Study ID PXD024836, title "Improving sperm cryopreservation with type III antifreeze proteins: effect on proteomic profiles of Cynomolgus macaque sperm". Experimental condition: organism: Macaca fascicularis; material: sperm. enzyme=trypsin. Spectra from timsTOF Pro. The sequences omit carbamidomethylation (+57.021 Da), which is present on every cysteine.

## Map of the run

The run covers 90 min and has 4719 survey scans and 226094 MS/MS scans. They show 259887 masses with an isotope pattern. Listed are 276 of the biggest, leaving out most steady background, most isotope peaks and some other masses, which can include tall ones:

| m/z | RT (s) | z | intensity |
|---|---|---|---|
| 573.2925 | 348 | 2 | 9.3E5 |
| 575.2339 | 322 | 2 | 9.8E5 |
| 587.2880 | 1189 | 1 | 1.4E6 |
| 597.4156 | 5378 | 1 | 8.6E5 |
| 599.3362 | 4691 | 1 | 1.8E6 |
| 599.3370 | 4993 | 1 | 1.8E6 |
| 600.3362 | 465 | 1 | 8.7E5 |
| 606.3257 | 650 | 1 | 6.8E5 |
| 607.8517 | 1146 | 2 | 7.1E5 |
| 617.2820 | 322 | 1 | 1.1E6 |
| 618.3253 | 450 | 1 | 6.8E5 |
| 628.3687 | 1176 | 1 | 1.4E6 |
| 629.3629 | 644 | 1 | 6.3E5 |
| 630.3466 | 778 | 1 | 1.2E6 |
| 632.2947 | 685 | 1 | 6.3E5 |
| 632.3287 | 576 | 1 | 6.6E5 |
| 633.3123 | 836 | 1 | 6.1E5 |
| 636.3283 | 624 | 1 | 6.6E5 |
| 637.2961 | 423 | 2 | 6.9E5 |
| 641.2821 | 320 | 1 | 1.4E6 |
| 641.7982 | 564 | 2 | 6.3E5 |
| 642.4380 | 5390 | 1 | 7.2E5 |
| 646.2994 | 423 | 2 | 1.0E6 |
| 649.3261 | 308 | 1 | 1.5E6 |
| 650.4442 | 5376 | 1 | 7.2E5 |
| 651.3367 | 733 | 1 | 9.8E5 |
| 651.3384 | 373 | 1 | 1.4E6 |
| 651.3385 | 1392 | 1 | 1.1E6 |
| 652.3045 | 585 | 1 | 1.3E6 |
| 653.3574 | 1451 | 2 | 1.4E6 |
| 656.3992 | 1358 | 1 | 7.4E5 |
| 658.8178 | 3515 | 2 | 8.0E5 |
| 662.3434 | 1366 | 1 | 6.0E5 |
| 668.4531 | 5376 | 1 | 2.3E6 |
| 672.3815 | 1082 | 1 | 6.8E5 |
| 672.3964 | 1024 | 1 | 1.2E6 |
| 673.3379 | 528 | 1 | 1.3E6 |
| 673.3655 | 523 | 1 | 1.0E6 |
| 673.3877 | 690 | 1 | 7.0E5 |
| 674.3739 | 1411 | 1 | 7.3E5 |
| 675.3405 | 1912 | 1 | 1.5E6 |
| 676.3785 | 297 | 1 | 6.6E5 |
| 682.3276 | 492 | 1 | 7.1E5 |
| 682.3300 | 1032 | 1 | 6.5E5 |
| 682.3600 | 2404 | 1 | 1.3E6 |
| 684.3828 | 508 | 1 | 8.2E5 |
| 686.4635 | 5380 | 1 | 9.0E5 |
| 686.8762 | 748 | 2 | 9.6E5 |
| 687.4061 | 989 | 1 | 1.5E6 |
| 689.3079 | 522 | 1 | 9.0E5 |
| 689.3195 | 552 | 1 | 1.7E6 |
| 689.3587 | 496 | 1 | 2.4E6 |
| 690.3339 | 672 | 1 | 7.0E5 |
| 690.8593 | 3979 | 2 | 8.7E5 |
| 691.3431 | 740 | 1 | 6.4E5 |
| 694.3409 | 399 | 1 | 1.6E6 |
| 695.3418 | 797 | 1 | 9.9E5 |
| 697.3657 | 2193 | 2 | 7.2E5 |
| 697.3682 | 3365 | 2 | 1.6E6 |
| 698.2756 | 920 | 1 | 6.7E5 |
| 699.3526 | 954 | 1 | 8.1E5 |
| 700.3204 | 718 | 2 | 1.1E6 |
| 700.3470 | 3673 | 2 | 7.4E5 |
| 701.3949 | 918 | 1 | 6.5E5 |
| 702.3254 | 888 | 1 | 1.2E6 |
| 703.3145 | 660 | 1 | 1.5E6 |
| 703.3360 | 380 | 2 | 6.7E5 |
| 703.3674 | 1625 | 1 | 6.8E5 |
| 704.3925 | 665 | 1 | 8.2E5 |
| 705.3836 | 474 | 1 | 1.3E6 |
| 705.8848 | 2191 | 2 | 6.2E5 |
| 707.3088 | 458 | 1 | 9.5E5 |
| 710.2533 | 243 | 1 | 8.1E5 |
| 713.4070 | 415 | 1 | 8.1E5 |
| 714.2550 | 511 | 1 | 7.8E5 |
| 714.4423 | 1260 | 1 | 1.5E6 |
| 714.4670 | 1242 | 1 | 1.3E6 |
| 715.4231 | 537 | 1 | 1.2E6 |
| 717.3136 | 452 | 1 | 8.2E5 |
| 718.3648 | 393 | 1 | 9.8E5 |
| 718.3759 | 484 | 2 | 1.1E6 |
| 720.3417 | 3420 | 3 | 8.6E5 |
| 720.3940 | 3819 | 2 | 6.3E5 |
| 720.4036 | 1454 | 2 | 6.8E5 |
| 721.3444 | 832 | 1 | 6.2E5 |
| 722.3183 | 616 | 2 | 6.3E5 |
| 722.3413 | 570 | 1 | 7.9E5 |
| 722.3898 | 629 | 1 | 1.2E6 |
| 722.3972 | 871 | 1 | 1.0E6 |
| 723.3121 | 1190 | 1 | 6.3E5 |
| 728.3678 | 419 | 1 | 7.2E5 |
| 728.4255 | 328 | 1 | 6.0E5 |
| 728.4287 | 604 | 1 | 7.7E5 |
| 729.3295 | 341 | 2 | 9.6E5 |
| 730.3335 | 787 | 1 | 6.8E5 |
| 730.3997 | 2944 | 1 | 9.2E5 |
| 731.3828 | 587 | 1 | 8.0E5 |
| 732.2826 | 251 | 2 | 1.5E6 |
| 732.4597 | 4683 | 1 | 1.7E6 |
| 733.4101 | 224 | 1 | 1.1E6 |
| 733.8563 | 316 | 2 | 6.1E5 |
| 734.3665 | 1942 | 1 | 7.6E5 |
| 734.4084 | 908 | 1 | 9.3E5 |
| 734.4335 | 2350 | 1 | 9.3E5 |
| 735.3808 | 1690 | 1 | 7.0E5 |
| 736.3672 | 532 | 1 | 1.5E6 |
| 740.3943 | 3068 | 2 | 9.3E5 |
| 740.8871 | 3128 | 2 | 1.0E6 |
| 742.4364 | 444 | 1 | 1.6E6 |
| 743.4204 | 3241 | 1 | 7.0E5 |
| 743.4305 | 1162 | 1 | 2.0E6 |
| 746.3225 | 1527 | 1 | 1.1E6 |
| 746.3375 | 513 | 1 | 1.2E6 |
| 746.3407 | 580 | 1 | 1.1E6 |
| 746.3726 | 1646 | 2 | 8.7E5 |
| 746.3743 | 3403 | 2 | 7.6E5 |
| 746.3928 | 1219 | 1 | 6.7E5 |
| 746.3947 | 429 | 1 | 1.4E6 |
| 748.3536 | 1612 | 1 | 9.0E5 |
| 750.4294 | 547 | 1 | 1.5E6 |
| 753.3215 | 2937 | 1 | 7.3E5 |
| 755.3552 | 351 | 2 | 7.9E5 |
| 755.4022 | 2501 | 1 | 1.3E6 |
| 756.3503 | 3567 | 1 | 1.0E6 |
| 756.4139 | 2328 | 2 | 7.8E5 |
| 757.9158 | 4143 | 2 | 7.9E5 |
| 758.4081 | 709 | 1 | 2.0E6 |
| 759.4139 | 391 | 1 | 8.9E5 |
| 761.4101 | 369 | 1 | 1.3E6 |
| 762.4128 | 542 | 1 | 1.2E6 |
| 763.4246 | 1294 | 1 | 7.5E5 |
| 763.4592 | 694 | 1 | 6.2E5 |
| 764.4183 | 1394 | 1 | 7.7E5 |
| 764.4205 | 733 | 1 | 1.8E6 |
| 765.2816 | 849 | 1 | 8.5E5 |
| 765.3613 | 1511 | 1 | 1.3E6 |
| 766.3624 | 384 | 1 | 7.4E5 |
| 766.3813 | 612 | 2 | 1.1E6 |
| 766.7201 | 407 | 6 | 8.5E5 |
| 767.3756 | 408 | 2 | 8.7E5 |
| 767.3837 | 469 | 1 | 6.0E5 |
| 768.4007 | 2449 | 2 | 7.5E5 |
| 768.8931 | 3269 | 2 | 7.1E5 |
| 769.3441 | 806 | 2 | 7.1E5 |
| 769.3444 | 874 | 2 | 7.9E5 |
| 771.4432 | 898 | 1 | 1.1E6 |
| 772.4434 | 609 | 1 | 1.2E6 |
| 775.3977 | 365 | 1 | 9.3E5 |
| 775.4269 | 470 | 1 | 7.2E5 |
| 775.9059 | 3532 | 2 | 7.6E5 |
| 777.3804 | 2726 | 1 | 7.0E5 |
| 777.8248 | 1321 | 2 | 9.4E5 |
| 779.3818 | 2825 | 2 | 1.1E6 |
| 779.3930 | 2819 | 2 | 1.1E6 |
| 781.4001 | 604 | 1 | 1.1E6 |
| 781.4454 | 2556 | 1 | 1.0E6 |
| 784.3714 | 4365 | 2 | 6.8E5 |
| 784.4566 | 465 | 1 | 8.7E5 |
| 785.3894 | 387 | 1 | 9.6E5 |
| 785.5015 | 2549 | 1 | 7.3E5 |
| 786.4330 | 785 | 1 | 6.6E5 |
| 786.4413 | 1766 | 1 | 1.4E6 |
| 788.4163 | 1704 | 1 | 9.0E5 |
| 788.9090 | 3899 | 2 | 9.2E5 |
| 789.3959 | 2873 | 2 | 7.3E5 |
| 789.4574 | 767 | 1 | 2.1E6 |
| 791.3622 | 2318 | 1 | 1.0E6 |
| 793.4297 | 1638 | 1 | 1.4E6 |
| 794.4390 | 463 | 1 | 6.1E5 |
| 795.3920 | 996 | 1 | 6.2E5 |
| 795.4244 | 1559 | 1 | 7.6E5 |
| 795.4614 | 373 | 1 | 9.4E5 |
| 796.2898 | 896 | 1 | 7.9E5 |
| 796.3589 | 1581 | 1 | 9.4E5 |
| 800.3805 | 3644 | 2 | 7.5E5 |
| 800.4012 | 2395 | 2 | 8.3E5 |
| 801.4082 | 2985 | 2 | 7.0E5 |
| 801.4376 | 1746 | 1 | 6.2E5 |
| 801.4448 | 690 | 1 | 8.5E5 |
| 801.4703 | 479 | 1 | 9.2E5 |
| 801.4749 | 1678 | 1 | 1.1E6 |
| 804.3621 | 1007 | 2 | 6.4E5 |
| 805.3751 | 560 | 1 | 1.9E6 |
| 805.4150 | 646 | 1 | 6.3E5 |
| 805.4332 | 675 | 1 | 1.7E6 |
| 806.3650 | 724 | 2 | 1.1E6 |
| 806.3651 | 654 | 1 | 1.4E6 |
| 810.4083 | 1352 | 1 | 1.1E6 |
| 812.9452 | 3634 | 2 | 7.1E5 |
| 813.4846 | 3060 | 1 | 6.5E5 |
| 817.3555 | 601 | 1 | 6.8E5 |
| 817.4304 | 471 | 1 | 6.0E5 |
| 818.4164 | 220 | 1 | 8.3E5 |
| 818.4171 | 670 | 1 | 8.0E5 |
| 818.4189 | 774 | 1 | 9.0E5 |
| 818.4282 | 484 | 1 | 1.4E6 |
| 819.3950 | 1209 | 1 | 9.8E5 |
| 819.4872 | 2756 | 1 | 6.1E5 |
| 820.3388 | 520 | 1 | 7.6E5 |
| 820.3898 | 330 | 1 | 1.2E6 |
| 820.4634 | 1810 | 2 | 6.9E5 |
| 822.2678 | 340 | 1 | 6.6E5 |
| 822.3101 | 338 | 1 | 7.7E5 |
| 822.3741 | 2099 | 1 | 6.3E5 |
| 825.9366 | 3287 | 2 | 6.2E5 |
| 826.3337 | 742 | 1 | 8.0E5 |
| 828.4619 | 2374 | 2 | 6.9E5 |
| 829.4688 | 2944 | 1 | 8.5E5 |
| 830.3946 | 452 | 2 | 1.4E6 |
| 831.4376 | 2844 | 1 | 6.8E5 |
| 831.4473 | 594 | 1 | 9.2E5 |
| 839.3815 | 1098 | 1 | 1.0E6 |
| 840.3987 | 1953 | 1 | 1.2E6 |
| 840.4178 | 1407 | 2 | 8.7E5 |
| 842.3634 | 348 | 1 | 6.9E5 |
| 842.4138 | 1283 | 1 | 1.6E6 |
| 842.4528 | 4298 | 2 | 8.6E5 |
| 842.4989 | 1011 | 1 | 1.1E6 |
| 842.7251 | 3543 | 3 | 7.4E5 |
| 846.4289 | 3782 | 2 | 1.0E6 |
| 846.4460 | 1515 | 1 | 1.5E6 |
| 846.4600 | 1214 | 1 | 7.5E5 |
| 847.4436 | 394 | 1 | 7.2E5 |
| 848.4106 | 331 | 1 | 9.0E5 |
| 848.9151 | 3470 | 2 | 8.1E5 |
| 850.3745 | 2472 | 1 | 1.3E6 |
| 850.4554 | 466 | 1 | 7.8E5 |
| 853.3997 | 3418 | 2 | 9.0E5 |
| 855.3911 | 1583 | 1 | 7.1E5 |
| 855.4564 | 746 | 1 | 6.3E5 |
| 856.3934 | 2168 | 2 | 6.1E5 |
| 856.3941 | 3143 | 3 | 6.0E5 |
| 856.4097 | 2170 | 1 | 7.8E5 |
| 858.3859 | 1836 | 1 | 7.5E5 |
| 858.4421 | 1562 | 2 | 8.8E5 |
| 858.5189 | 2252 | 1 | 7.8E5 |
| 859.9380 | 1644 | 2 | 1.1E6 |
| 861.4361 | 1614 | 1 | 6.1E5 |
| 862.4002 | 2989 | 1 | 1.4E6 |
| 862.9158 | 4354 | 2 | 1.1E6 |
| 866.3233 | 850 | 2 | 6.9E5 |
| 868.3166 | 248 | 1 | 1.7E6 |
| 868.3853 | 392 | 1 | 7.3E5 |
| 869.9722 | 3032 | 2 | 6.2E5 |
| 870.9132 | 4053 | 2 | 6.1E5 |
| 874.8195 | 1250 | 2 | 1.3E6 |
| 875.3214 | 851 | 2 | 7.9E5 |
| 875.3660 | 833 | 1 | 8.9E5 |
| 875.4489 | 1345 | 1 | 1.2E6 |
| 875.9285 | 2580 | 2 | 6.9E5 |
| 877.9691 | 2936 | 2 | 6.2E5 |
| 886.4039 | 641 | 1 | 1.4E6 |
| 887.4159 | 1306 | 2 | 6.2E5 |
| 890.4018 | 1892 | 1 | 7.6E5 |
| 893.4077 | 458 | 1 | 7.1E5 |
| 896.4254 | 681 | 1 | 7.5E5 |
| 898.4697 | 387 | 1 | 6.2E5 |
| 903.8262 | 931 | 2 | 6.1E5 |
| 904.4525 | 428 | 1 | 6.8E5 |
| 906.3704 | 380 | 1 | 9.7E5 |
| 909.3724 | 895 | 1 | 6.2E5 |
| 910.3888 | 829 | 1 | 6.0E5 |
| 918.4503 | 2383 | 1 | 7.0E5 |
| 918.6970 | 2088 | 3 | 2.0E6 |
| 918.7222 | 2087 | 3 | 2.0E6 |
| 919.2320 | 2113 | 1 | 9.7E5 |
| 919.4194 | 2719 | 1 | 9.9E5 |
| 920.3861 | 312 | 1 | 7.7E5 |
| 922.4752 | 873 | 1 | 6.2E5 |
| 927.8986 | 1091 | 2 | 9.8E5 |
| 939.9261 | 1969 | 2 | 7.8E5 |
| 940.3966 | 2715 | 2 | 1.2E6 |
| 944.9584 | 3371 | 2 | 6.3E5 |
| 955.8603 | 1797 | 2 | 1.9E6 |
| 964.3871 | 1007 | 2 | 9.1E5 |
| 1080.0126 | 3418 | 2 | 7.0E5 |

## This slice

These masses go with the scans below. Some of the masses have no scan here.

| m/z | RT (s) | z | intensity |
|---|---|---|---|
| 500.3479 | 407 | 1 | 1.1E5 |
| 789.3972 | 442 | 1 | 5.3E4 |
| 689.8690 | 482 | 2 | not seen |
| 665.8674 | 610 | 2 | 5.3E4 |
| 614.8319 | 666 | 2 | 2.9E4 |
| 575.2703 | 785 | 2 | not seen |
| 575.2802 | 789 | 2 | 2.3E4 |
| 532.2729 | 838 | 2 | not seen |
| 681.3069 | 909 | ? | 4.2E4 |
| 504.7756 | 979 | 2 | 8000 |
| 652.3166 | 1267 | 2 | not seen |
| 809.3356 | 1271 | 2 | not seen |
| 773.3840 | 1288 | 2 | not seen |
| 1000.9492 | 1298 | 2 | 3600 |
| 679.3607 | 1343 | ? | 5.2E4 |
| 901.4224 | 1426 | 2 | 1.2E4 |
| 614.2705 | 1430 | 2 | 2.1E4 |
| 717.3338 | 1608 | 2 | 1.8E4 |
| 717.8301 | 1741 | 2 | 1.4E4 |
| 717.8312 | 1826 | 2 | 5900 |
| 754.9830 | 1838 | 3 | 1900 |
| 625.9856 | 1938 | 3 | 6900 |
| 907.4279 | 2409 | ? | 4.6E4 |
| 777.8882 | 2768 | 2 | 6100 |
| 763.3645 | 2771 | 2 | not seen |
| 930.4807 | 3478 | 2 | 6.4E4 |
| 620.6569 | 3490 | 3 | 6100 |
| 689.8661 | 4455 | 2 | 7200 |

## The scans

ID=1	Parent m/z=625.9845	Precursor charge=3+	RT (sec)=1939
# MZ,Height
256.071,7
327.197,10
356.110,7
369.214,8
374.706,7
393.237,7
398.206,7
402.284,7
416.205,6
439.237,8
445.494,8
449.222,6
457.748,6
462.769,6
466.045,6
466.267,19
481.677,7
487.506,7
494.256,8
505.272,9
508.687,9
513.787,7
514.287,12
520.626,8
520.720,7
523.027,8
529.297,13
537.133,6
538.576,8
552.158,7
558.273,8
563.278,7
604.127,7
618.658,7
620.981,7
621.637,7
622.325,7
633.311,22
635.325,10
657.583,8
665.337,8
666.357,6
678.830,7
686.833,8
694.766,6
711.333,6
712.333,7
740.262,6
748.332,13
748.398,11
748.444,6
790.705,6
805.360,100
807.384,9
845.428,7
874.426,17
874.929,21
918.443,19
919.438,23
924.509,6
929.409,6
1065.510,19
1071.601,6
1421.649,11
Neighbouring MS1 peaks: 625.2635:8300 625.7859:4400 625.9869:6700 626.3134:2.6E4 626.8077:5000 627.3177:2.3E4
Identified fragments:
633.311: y5
748.332: y6 +D
805.360: y7 +G
918.443: y8 +L
1065.510: y9 +F
1421.649: y12 +PMQ
711.333: y12 2+
874.426: y15 2+ +PTK
327.197: b3 +KPT
1071.601: b9
622.325: b11 2+ +GD
686.833: b12 2+ +E
666.357: b6-NH3
874.929: y15 2+ isotope
Likeliest peptide: KPTKPMQFLGDEETVR (fairly confident, 90%)

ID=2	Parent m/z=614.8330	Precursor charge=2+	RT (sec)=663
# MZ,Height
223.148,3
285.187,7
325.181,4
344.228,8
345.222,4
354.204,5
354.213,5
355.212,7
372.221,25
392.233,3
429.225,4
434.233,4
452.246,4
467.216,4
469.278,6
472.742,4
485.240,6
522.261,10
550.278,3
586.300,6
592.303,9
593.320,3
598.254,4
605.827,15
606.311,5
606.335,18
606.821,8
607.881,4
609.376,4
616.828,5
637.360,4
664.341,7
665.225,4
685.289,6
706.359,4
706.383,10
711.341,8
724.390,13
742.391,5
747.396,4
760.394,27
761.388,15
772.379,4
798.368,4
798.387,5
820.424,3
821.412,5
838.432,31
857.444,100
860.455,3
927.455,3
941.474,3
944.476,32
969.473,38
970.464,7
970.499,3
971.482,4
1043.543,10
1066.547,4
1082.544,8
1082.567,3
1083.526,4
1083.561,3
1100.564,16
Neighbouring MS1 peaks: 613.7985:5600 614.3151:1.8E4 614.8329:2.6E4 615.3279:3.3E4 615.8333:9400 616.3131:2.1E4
Identified fragments:
592.303: y5
760.394: y7 +PA
857.444: y8 +P
429.225: y8 2+
944.476: y9 +S
472.742: y9 2+
1043.543: y10 +V
1100.564: y11 +G
285.187: b3 +KGV
372.221: b4 +S
637.360: b7 +PPA
724.390: b8 +S
838.432: b9 +N
969.473: b10 +M
485.240: b10 2+
1082.544: b11 +L
927.455: y9-NH3
354.213: b4-H2O
452.246: b5-NH3
706.383: b8-H2O
820.424: b9-H2O
821.412: b9-NH3
344.228: a4
941.474: a10
605.827: precursor-H2O 2+
467.216: internal PPASN
598.254: internal PPASNM
Likeliest peptide: KGVSPPASNMLK (confident, 99%)

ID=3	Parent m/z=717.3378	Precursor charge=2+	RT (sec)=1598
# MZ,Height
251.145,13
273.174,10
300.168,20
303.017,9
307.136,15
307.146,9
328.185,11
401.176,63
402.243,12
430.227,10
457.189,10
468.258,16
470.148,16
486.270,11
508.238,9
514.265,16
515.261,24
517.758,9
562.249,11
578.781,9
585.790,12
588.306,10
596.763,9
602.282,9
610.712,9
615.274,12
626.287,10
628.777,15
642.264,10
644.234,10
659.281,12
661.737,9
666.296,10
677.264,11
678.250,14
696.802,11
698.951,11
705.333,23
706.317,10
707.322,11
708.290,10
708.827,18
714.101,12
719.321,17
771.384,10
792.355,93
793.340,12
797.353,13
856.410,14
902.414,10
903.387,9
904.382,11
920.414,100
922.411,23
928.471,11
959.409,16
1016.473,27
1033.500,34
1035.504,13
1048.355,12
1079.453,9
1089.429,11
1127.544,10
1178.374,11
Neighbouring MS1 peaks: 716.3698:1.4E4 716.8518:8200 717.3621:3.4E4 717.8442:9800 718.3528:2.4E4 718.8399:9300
Identified fragments:
307.146: y2 +CK
705.333: y6
792.355: y7 +S
920.414: y8 +Q
1033.500: y9 +L
401.176: b3 +VDW
514.265: b4 +L
1127.544: b10
902.414: y8-H2O
903.387: y8-NH3
1016.473: y9-NH3
659.281: y11-NH3 2+
486.270: a4
708.827: precursor-NH3 2+
515.261: internal WLQS
Likeliest peptide: VDWLQSQNGVCK (fairly confident, 90%)

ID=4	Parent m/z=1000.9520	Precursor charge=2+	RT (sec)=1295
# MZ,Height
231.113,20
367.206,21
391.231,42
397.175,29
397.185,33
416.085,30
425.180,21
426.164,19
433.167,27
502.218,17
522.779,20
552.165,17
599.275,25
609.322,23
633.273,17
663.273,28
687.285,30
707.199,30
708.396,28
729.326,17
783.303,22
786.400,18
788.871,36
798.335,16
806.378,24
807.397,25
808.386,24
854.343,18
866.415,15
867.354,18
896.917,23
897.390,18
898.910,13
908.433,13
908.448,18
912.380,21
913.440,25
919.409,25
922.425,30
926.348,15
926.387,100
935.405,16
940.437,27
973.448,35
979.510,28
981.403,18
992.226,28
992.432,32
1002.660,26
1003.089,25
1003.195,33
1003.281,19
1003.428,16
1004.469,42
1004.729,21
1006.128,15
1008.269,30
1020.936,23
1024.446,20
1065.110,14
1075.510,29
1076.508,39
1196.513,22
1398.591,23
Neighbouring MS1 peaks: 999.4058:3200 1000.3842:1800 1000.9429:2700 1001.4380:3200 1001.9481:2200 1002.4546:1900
Identified fragments:
806.378: y7
1075.510: y10 +PAT
788.871: y14 2+
425.180: b4
798.335: b7 +PEF
926.387: b8 +Q
633.273: b12-NH3 2+
397.175: a4
992.432: precursor-NH3 2+
Likeliest peptide: ASEHPEFQPATSSNEEIK (doubtful, 35%)

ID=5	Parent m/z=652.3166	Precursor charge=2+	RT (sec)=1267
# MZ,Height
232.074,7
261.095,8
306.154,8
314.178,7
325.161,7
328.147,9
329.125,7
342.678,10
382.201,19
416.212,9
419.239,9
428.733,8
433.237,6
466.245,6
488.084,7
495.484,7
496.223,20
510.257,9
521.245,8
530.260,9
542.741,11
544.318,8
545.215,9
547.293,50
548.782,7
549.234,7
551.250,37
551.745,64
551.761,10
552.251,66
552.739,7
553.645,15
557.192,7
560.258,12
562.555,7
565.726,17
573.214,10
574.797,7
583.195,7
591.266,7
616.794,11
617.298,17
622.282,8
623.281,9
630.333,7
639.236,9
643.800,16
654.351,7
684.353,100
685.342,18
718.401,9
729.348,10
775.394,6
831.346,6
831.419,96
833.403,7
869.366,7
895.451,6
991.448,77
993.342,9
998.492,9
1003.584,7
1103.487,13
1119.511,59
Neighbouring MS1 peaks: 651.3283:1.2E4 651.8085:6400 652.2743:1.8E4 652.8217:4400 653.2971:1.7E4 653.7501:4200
Identified fragments:
306.154: y2 +MR
419.239: y3 +L
547.293: y4 +Q
684.353: y5 +H
342.678: y5 2+
831.419: y6 +F
416.212: y6 2+
991.448: y7 +C
496.223: y7 2+
1119.511: y8 +Q
560.258: y8 2+
616.794: y9 2+ +L
998.492: b8
530.260: y4-NH3
551.745: y8-NH3 2+
643.800: precursor-NH3 2+
573.214: internal QCFH
552.251: y8-NH3 2+ isotope
Likeliest peptide: ALQCFHQLMR (confident, 99%)

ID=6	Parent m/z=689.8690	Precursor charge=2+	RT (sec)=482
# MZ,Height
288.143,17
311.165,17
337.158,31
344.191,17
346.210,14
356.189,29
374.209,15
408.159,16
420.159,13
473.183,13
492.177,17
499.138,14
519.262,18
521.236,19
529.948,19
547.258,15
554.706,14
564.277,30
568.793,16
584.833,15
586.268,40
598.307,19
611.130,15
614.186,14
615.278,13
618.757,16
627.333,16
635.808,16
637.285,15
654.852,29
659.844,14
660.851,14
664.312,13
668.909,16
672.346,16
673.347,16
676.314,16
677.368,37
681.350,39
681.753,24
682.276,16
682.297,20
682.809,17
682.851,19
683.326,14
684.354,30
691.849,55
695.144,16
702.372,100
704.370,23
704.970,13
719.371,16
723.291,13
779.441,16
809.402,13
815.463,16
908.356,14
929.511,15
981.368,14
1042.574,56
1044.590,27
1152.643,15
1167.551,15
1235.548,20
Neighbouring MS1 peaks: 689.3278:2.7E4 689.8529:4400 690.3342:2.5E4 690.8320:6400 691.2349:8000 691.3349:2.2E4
Identified fragments:
346.210: y4
702.372: y8
815.463: y9 +I
1042.574: y11 +NI
337.158: b3 +AHQ
564.277: b5 +NI
677.368: b6 +I
684.354: y8-H2O
1152.643: y12-H2O
547.258: b5-NH3
681.350: precursor-NH3 2+
356.189: internal QNI
Likeliest peptide: AHQNIIPASTGAAK (leaning, 65%)

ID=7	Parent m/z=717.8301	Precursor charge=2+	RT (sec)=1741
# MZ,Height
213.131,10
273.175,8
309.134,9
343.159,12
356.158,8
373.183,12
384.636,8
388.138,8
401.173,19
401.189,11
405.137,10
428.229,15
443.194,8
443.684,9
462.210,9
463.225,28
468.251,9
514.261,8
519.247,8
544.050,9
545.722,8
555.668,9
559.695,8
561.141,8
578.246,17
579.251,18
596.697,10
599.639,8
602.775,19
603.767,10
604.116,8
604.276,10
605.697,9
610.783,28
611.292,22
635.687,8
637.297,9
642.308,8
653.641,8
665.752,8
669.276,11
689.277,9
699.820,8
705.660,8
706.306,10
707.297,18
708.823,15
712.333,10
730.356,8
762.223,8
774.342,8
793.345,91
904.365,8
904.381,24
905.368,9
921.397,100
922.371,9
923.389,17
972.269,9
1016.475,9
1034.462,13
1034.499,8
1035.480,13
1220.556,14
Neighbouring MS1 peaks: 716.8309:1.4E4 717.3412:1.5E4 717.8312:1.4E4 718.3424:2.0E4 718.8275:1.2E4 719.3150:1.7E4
Compared with scan 3, the neutral mass is about 0.98 Da heavier. The peaks in common include scan 3's b4. Shifted by that mass: that scan's y6 to 706.306, y7 to 793.345, y8 to 921.397, y9 to 1034.499.
Identified fragments:
463.225: y4
578.246: y5 +N(deam)
706.306: y6 +Q
793.345: y7 +S
921.397: y8 +Q
1034.499: y9 +L
1220.556: y10 +W
610.783: y10 2+
401.189: b3 +VDW
514.261: b4 +L
642.308: b5 +Q
689.277: y6-NH3
904.381: y8-NH3
1016.475: y9-H2O
712.333: b6-NH3
373.183: a3
708.823: precursor-H2O 2+
388.138: internal SQN(deam)G
Likeliest peptide: VDWLQSQN(deam)GVCK (confident, 99%)

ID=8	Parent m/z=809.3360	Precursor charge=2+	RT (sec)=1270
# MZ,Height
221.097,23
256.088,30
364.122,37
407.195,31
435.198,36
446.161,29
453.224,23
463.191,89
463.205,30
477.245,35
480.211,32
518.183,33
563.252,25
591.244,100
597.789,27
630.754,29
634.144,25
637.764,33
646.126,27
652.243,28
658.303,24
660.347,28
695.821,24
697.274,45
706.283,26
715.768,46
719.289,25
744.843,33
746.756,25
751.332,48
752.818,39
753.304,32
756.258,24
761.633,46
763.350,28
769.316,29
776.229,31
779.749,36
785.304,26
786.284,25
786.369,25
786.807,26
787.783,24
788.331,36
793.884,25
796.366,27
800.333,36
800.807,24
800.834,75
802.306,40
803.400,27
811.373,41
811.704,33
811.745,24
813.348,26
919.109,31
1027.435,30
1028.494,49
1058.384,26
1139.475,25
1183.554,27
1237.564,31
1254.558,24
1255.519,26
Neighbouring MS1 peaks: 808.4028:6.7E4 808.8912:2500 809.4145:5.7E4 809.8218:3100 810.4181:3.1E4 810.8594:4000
Identified fragments: none
Likeliest peptide: unassigned

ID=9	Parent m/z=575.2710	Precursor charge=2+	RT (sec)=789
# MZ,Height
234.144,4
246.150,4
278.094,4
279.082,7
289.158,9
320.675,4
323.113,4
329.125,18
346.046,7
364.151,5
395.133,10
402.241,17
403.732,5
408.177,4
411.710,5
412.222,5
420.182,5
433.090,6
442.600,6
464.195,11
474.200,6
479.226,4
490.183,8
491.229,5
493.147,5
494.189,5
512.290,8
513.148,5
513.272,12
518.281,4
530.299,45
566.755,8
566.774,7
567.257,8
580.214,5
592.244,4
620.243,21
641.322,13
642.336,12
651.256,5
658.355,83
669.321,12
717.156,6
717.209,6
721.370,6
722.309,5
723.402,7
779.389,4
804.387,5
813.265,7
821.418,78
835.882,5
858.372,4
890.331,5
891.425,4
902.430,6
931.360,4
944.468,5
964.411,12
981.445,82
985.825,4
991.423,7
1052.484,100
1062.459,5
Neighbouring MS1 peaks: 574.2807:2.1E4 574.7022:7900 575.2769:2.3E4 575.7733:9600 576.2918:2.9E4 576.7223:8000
Identified fragments:
289.158: y2 +NR
402.241: y3 +L
530.299: y4 +Q
658.355: y5 +Q
821.418: y6 +Y
981.445: y7 +C
491.229: y7 2+
1052.484: y8 +A
329.125: b3 +PAC
620.243: b5 +YQ
512.290: y4-H2O
513.272: y4-NH3
804.387: y6-NH3
964.411: y7-NH3
566.755: precursor-NH3 2+
395.133: internal ACY
420.182: internal YQQ
580.214: internal CYQQ
567.257: precursor-NH3 2+ isotope
Likeliest peptide: PACYQQLNR (confident, 99%)

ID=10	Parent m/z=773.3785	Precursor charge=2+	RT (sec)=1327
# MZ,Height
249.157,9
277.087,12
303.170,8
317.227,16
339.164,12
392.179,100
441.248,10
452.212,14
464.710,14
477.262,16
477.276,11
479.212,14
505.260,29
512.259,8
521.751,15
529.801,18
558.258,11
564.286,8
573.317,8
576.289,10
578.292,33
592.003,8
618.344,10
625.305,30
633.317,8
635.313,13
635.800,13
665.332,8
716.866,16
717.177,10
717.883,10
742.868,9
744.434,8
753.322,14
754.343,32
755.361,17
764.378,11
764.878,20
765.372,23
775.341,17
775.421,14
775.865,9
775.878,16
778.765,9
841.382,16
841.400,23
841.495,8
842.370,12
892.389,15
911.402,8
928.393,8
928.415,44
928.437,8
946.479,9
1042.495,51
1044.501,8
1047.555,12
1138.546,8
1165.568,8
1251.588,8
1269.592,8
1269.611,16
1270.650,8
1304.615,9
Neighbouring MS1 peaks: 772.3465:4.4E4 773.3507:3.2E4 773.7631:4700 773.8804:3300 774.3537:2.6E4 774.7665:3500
Identified fragments:
303.170: y2 +QR
625.305: y5 +NAH
754.343: y6 +E
841.400: y7 +S
928.415: y8 +S
464.710: y8 2+
1269.611: y11 +DIL
635.313: y11 2+
392.179: b3 +IYD
505.260: b4 +I
618.344: b5 +L
911.402: y8-NH3
1251.588: y11-H2O
249.157: a2
764.378: precursor-H2O 2+
764.878: precursor-NH3 2+
Likeliest peptide: IYDILSSENAHQR (confident, 99%)

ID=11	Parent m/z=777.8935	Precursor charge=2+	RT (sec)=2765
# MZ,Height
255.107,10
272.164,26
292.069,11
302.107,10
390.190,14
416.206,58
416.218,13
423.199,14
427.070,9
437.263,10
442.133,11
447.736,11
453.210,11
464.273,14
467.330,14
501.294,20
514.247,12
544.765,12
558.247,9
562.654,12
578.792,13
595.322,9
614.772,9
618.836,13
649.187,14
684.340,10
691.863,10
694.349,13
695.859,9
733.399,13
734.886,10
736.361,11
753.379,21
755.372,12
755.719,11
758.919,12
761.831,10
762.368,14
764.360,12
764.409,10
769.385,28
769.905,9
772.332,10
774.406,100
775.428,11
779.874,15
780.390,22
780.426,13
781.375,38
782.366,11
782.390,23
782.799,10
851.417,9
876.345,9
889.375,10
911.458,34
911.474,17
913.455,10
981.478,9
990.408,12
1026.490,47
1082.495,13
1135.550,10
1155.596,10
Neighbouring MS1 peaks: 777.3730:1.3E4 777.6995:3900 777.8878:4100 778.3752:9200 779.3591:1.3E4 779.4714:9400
Identified fragments:
774.406: y6
911.458: y7 +H
1026.490: y8 +D
416.206: b4
781.375: b7 +IDH
753.379: a7
769.385: precursor-NH3 2+
Likeliest peptide: SSQLIDHPYLEPR (fairly confident, 85%)

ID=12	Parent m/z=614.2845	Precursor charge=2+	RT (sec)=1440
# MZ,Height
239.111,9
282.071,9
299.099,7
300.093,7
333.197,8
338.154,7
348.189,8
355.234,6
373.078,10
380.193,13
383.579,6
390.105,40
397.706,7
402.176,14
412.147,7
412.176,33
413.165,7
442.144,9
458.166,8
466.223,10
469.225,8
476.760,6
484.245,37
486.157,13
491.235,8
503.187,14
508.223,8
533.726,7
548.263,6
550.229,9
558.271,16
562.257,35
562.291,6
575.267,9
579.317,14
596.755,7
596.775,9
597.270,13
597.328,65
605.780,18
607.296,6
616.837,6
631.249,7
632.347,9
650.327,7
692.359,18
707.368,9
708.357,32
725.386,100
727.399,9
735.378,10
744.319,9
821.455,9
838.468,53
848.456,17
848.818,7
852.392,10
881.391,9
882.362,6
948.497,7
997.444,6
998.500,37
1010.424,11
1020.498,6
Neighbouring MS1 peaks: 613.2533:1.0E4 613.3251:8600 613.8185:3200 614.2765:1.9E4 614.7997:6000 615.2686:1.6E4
Identified fragments:
484.245: y4
597.328: y5 +L
725.386: y6 +Q
838.468: y7 +L
998.500: y8 +C
390.105: b3 +DNC
503.187: b4 +L
631.249: b5 +Q
744.319: b6 +L
881.391: b7 +H
1010.424: b8 +E
579.317: y5-H2O
707.368: y6-H2O
708.357: y6-NH3
491.235: y8-NH3 2+
548.263: y9-NH3 2+
373.078: b3-NH3
486.157: b4-NH3
605.780: precursor-NH3 2+
402.176: internal CLQ
Likeliest peptide: DNCLQLHEAK (confident, 99%)

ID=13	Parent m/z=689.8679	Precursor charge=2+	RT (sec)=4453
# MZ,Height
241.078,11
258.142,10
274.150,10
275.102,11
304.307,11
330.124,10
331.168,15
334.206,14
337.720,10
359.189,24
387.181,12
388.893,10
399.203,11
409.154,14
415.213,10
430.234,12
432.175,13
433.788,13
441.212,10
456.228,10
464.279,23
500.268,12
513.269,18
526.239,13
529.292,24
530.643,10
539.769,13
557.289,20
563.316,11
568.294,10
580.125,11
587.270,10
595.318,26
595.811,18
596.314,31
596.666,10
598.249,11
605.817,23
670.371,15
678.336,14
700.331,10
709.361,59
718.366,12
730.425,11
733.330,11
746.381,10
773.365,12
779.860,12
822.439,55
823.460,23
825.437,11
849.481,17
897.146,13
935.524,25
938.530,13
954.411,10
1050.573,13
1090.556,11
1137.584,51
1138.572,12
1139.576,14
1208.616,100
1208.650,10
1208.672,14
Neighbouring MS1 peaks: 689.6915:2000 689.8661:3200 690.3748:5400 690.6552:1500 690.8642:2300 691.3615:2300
Identified fragments:
464.279: y4
595.318: y5 +M
709.361: y6 +N
822.439: y7 +L
935.524: y8 +I
1050.573: y9 +D
1137.584: y10 +S
1208.616: y11 +A
557.289: b6
670.371: b7 +L
595.811: y11-H2O 2+
596.314: y11-NH3 2+
529.292: a6
258.142: internal VAS
387.181: internal ASDI
Likeliest peptide: AVASDILNMVFAK (confident, 99%)

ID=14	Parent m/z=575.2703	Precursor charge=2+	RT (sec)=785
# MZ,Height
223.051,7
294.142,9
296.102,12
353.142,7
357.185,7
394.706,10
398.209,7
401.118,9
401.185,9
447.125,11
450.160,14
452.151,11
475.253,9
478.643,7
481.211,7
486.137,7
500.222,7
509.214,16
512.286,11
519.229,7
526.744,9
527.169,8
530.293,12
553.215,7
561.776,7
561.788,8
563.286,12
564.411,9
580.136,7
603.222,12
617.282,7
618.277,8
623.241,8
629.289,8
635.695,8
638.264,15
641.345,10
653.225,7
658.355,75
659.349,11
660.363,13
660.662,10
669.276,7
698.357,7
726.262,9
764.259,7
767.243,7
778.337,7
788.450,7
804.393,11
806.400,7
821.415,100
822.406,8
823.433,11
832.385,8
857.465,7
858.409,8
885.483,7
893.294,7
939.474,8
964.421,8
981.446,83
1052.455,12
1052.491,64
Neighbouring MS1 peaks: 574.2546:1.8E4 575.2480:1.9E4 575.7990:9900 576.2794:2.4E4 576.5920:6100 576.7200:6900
Same precursor as scan 9 and at about the same time. Shared peaks include scan 9's y4, y5, y6 and y7.
Identified fragments:
530.293: y4
658.355: y5 +Q
821.415: y6 +Y
981.446: y7 +C
526.744: y8 2+ +A
512.286: y4-H2O
804.393: y6-NH3
964.421: y7-NH3
603.222: b5-NH3
452.151: internal CYQ
Likeliest peptide: PACYQQLNR (confident, 99%)

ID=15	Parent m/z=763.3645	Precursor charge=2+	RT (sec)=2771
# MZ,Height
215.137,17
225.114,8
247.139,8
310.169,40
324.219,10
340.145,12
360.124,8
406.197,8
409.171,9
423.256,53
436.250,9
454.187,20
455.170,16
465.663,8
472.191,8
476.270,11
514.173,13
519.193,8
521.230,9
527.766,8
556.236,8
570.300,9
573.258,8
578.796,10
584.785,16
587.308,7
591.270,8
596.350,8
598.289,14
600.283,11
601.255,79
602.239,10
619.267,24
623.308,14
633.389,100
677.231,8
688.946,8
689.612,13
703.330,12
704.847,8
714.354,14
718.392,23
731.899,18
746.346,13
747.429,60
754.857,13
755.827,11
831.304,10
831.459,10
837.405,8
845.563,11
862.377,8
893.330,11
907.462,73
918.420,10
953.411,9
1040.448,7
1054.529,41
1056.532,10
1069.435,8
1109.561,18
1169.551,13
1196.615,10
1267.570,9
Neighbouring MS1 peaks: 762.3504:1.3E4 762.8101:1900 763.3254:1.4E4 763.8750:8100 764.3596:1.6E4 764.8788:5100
Identified fragments:
310.169: y2 +YK
423.256: y3 +I
633.389: y5 +PI
747.429: y6 +N
907.462: y7 +C
1054.529: y8 +F
527.766: y8 2+
584.785: y9 2+ +N
472.191: b4
619.267: b5 +F
893.330: b7 +CN
340.145: b3-H2O
454.187: b4-H2O
455.170: b4-NH3
601.255: b5-H2O
602.239: b5-NH3
215.137: a2
591.270: a5
754.857: precursor-NH3 2+
519.193: internal FCNP
Likeliest peptide: ELDNFCNPIIYK (confident, 99%)

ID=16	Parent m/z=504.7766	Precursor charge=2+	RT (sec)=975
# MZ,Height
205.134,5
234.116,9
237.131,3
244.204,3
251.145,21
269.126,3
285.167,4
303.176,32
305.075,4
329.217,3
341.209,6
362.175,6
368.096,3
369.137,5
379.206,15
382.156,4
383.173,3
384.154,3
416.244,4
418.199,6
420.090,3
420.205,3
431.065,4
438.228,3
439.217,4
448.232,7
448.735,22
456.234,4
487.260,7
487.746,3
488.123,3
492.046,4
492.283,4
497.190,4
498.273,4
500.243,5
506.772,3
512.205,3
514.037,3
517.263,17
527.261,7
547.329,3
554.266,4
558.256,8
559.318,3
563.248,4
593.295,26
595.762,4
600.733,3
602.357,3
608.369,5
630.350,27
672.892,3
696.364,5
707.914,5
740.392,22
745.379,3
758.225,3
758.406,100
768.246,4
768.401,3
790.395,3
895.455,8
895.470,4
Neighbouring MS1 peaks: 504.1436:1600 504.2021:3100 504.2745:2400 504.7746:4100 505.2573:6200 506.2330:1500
Identified fragments:
303.176: y2 +QR
418.199: y3 +D
517.263: y4 +V
630.350: y5 +L
758.406: y6 +Q
895.470: y7 +H
448.232: y7 2+
251.145: b2 +LH
379.206: b3 +Q
492.283: b4 +L
500.243: y4-NH3
740.392: y6-H2O
362.175: b3-NH3
Likeliest peptide: LHQLVDQR (confident, 99%)

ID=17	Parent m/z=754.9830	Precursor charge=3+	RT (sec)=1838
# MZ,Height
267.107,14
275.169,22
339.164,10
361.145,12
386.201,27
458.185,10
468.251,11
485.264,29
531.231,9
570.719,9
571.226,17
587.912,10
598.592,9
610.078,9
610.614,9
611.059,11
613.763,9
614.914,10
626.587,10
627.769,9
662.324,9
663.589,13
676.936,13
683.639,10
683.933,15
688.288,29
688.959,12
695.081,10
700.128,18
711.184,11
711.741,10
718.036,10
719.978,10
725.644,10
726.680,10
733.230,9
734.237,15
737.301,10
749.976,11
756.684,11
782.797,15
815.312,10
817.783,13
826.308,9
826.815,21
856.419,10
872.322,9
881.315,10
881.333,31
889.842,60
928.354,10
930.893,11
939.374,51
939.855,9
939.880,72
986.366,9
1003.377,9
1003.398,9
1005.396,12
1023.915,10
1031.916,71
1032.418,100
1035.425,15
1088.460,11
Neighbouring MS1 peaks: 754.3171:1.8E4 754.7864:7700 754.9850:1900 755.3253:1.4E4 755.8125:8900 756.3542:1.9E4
Identified fragments:
1003.398: y8
570.719: y9 2+ +H
889.842: y14 2+
939.374: y15 2+ +V
1031.916: y17 2+ +GQ
1088.460: y18 2+ +I
386.201: b4
485.264: b5 +V
688.288: y6-H2O
986.366: y8-NH3
881.333: y14-NH3 2+
928.354: b16-NH3 2+
939.880: y15 2+ isotope
1032.418: y17 2+ isotope
Likeliest peptide: SIGQVQSYMEHHCNNSTDR (fairly confident, 85%)

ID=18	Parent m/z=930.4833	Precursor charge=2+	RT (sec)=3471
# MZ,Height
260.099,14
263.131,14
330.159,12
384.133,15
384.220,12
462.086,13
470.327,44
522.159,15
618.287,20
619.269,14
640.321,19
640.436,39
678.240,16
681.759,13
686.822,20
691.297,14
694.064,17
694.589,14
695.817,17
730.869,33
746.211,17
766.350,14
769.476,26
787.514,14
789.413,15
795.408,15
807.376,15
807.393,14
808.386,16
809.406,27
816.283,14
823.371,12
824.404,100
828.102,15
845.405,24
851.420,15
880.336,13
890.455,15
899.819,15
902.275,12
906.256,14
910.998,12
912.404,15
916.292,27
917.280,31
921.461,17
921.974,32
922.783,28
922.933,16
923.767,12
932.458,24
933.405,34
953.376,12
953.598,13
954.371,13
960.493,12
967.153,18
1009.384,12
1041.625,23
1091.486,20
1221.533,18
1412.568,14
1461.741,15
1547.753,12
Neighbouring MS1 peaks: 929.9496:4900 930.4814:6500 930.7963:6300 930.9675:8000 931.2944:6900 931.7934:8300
Identified fragments:
470.327: y4
640.436: y6 +GL
769.476: y7 +E
953.598: y9 +AL
824.404: y16 2+
618.287: b6
1091.486: b11
921.974: precursor-NH3 2+
Likeliest peptide: VLTSGCDSSALEGLPLIK (fairly confident, 90%)

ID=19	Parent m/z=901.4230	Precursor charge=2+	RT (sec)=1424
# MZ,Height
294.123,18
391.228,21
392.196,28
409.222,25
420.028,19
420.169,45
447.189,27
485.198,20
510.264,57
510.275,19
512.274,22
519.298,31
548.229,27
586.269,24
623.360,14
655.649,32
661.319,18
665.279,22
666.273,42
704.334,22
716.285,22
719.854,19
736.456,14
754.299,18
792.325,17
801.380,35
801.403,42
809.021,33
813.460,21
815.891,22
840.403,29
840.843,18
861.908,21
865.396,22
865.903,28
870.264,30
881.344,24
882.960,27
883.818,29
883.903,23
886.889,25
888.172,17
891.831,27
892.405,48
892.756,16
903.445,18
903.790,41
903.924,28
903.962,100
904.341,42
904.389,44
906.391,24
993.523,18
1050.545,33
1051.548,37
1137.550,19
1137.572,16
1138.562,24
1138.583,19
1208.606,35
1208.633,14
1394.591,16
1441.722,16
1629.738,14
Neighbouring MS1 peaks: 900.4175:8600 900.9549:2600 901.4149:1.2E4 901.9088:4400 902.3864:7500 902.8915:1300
Identified fragments:
409.222: y3 +PHR
510.275: y4 +T
623.360: y5 +L
736.456: y6 +I
993.523: y8 +PC
1050.545: y9 +G
1137.572: y10 +S
1208.633: y11 +A
719.854: y13 2+ +TE
801.380: y14 2+ +Y
865.903: y15 2+ +E
665.279: b6
906.391: b9 +SGP
392.196: y3-NH3
447.189: b4-H2O
892.405: precursor-H2O 2+
1051.548: y9 isotope
1138.583: y10 isotope
Likeliest peptide: AEYTEASGPCILTPHR (confident, 99%)

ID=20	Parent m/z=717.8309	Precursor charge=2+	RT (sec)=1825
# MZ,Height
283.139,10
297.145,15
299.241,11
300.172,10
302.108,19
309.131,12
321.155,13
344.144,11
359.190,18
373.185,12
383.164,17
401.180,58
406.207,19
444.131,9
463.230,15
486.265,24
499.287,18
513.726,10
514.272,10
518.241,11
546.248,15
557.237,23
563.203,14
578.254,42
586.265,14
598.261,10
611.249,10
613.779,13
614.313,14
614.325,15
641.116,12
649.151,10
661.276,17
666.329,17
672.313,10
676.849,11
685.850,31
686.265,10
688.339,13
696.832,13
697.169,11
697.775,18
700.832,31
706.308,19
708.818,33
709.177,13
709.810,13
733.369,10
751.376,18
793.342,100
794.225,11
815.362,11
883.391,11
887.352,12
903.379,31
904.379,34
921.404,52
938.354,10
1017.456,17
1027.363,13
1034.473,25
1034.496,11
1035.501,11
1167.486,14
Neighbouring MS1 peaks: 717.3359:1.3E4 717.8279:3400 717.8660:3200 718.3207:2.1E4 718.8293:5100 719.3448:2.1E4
The same precursor as scan 7. Recurring here: that scan's b3, b4, y4, y5, y6, y7, y8 and y9.
Identified fragments:
406.207: y3 +VCK
463.230: y4 +G
578.254: y5 +N(deam)
706.308: y6 +Q
793.342: y7 +S
921.404: y8 +Q
1034.496: y9 +L
401.180: b3 +VDW
514.272: b4 +L
903.379: y8-H2O
904.379: y8-NH3
1017.456: y9-NH3
383.164: b3-H2O
373.185: a3
486.265: a4
708.818: precursor-H2O 2+
1035.501: y9 isotope
Likeliest peptide: VDWLQSQN(deam)GVCK (confident, 98%)

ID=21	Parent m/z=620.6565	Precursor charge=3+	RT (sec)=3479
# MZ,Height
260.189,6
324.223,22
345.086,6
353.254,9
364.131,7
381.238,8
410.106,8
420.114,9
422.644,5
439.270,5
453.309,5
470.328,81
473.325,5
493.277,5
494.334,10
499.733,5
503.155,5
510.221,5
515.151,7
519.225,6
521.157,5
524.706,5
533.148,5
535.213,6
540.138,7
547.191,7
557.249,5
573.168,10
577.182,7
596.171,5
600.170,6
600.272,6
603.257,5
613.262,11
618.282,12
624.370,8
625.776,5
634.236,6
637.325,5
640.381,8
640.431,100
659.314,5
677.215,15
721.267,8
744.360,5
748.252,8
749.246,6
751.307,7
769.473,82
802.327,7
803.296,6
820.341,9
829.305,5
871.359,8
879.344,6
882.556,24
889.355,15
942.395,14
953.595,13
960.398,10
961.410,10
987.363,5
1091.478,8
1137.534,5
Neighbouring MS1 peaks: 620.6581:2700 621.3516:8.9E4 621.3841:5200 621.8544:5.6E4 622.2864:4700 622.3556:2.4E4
Same neutral mass as scan 18, in a different charge state and at about the same time. Recurring here: that scan's b6, y4, y6, y7 and y9.
Identified fragments:
470.328: y4
640.431: y6 +GL
769.473: y7 +E
882.556: y8 +L
953.595: y9 +A
618.282: b6
820.341: b8 +DS
600.272: b6-H2O
802.327: b8-H2O
889.355: b9-H2O
960.398: b10-H2O
324.223: internal LPL
420.114: internal SGCD
961.410: b10-H2O isotope
Likeliest peptide: VLTSGCDSSALEGLPLIK (fairly confident, 90%)

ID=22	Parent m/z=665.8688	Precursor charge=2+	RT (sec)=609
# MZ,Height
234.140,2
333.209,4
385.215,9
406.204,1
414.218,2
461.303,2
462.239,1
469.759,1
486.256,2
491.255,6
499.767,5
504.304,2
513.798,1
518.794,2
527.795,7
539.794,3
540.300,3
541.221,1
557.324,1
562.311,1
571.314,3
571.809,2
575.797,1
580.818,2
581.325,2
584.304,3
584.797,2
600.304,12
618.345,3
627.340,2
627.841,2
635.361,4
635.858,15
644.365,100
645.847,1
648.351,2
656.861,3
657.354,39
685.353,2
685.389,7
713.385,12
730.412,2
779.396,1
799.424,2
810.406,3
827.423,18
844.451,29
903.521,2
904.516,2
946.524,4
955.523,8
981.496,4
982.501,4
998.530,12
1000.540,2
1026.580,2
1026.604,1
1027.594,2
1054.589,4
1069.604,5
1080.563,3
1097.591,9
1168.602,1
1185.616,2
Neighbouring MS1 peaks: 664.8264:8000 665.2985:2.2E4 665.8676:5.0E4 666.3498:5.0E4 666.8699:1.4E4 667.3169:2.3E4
Identified fragments:
234.140: y2 +SK
333.209: y3 +V
504.304: y4 +K(carb)
618.345: y5 +N
946.524: y8 +TNL
385.215: b3 +RID
486.256: b4 +T
600.304: b5 +N
713.385: b6 +L
827.423: b7 +N
414.218: b7 2+
998.530: b8 +K(carb)
499.767: b8 2+
1097.591: b9 +V
810.406: b7-NH3
981.496: b8-NH3
491.255: b8-NH3 2+
1080.563: b9-NH3
540.300: b9-H2O 2+
584.304: b10-NH3 2+
685.389: a6
1069.604: a9
656.861: precursor-H2O 2+
657.354: precursor-NH3 2+
982.501: b8-NH3 isotope
Likeliest peptide: RIDTNLNK(carb)VSK (fairly confident, 90%)

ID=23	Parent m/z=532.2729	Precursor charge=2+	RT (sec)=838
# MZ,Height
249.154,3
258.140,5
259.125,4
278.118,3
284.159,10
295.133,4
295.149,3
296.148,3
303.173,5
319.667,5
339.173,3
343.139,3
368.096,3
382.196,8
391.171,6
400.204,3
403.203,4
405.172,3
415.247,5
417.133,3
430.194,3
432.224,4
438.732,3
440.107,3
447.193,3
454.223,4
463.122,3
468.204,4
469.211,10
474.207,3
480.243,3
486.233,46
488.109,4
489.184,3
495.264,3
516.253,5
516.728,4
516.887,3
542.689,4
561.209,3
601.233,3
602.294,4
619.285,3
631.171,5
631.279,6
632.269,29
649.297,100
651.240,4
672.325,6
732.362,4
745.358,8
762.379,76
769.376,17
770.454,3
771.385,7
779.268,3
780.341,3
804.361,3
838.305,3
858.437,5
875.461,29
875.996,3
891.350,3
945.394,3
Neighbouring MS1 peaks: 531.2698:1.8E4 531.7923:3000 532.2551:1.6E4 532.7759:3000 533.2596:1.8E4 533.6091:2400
Identified fragments:
486.233: y4
649.297: y5 +Y
762.379: y6 +L
875.461: y7 +L
415.247: b4
295.149: y2-NH3
469.211: y4-NH3
631.279: y5-H2O
632.269: y5-NH3
745.358: y6-NH3
858.437: y7-NH3
480.243: y8-NH3 2+
284.159: b3-H2O
Likeliest peptide: STLLYSSHR (confident, 99%)

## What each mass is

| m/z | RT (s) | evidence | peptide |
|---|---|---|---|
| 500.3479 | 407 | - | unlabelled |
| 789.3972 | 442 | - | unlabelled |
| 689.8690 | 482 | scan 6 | AHQNIIPASTGAAK (uncertain) |
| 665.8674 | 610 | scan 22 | RIDTNLNK(carb)VSK |
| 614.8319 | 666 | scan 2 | KGVSPPASNMLK |
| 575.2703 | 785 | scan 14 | PACYQQLNR |
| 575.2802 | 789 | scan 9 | PACYQQLNR |
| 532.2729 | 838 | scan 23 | STLLYSSHR |
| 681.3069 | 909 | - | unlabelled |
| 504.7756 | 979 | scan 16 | LHQLVDQR |
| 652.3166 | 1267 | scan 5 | ALQCFHQLMR |
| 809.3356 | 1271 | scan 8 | unlabelled |
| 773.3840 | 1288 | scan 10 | IYDILSSENAHQR |
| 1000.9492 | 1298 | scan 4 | ASEHPEFQPATSSNEEIK (only a guess) |
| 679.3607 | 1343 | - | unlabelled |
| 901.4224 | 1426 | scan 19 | AEYTEASGPCILTPHR |
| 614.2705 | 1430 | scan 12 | DNCLQLHEAK |
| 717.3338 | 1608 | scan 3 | VDWLQSQNGVCK |
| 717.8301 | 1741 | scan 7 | VDWLQSQN(deam)GVCK |
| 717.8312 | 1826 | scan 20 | VDWLQSQN(deam)GVCK |
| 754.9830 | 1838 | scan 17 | SIGQVQSYMEHHCNNSTDR |
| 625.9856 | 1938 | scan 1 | KPTKPMQFLGDEETVR |
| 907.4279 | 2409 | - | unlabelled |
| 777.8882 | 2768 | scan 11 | SSQLIDHPYLEPR |
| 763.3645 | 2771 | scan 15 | ELDNFCNPIIYK |
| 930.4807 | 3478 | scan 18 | VLTSGCDSSALEGLPLIK |
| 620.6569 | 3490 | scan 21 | VLTSGCDSSALEGLPLIK |
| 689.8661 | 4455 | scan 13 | AVASDILNMVFAK |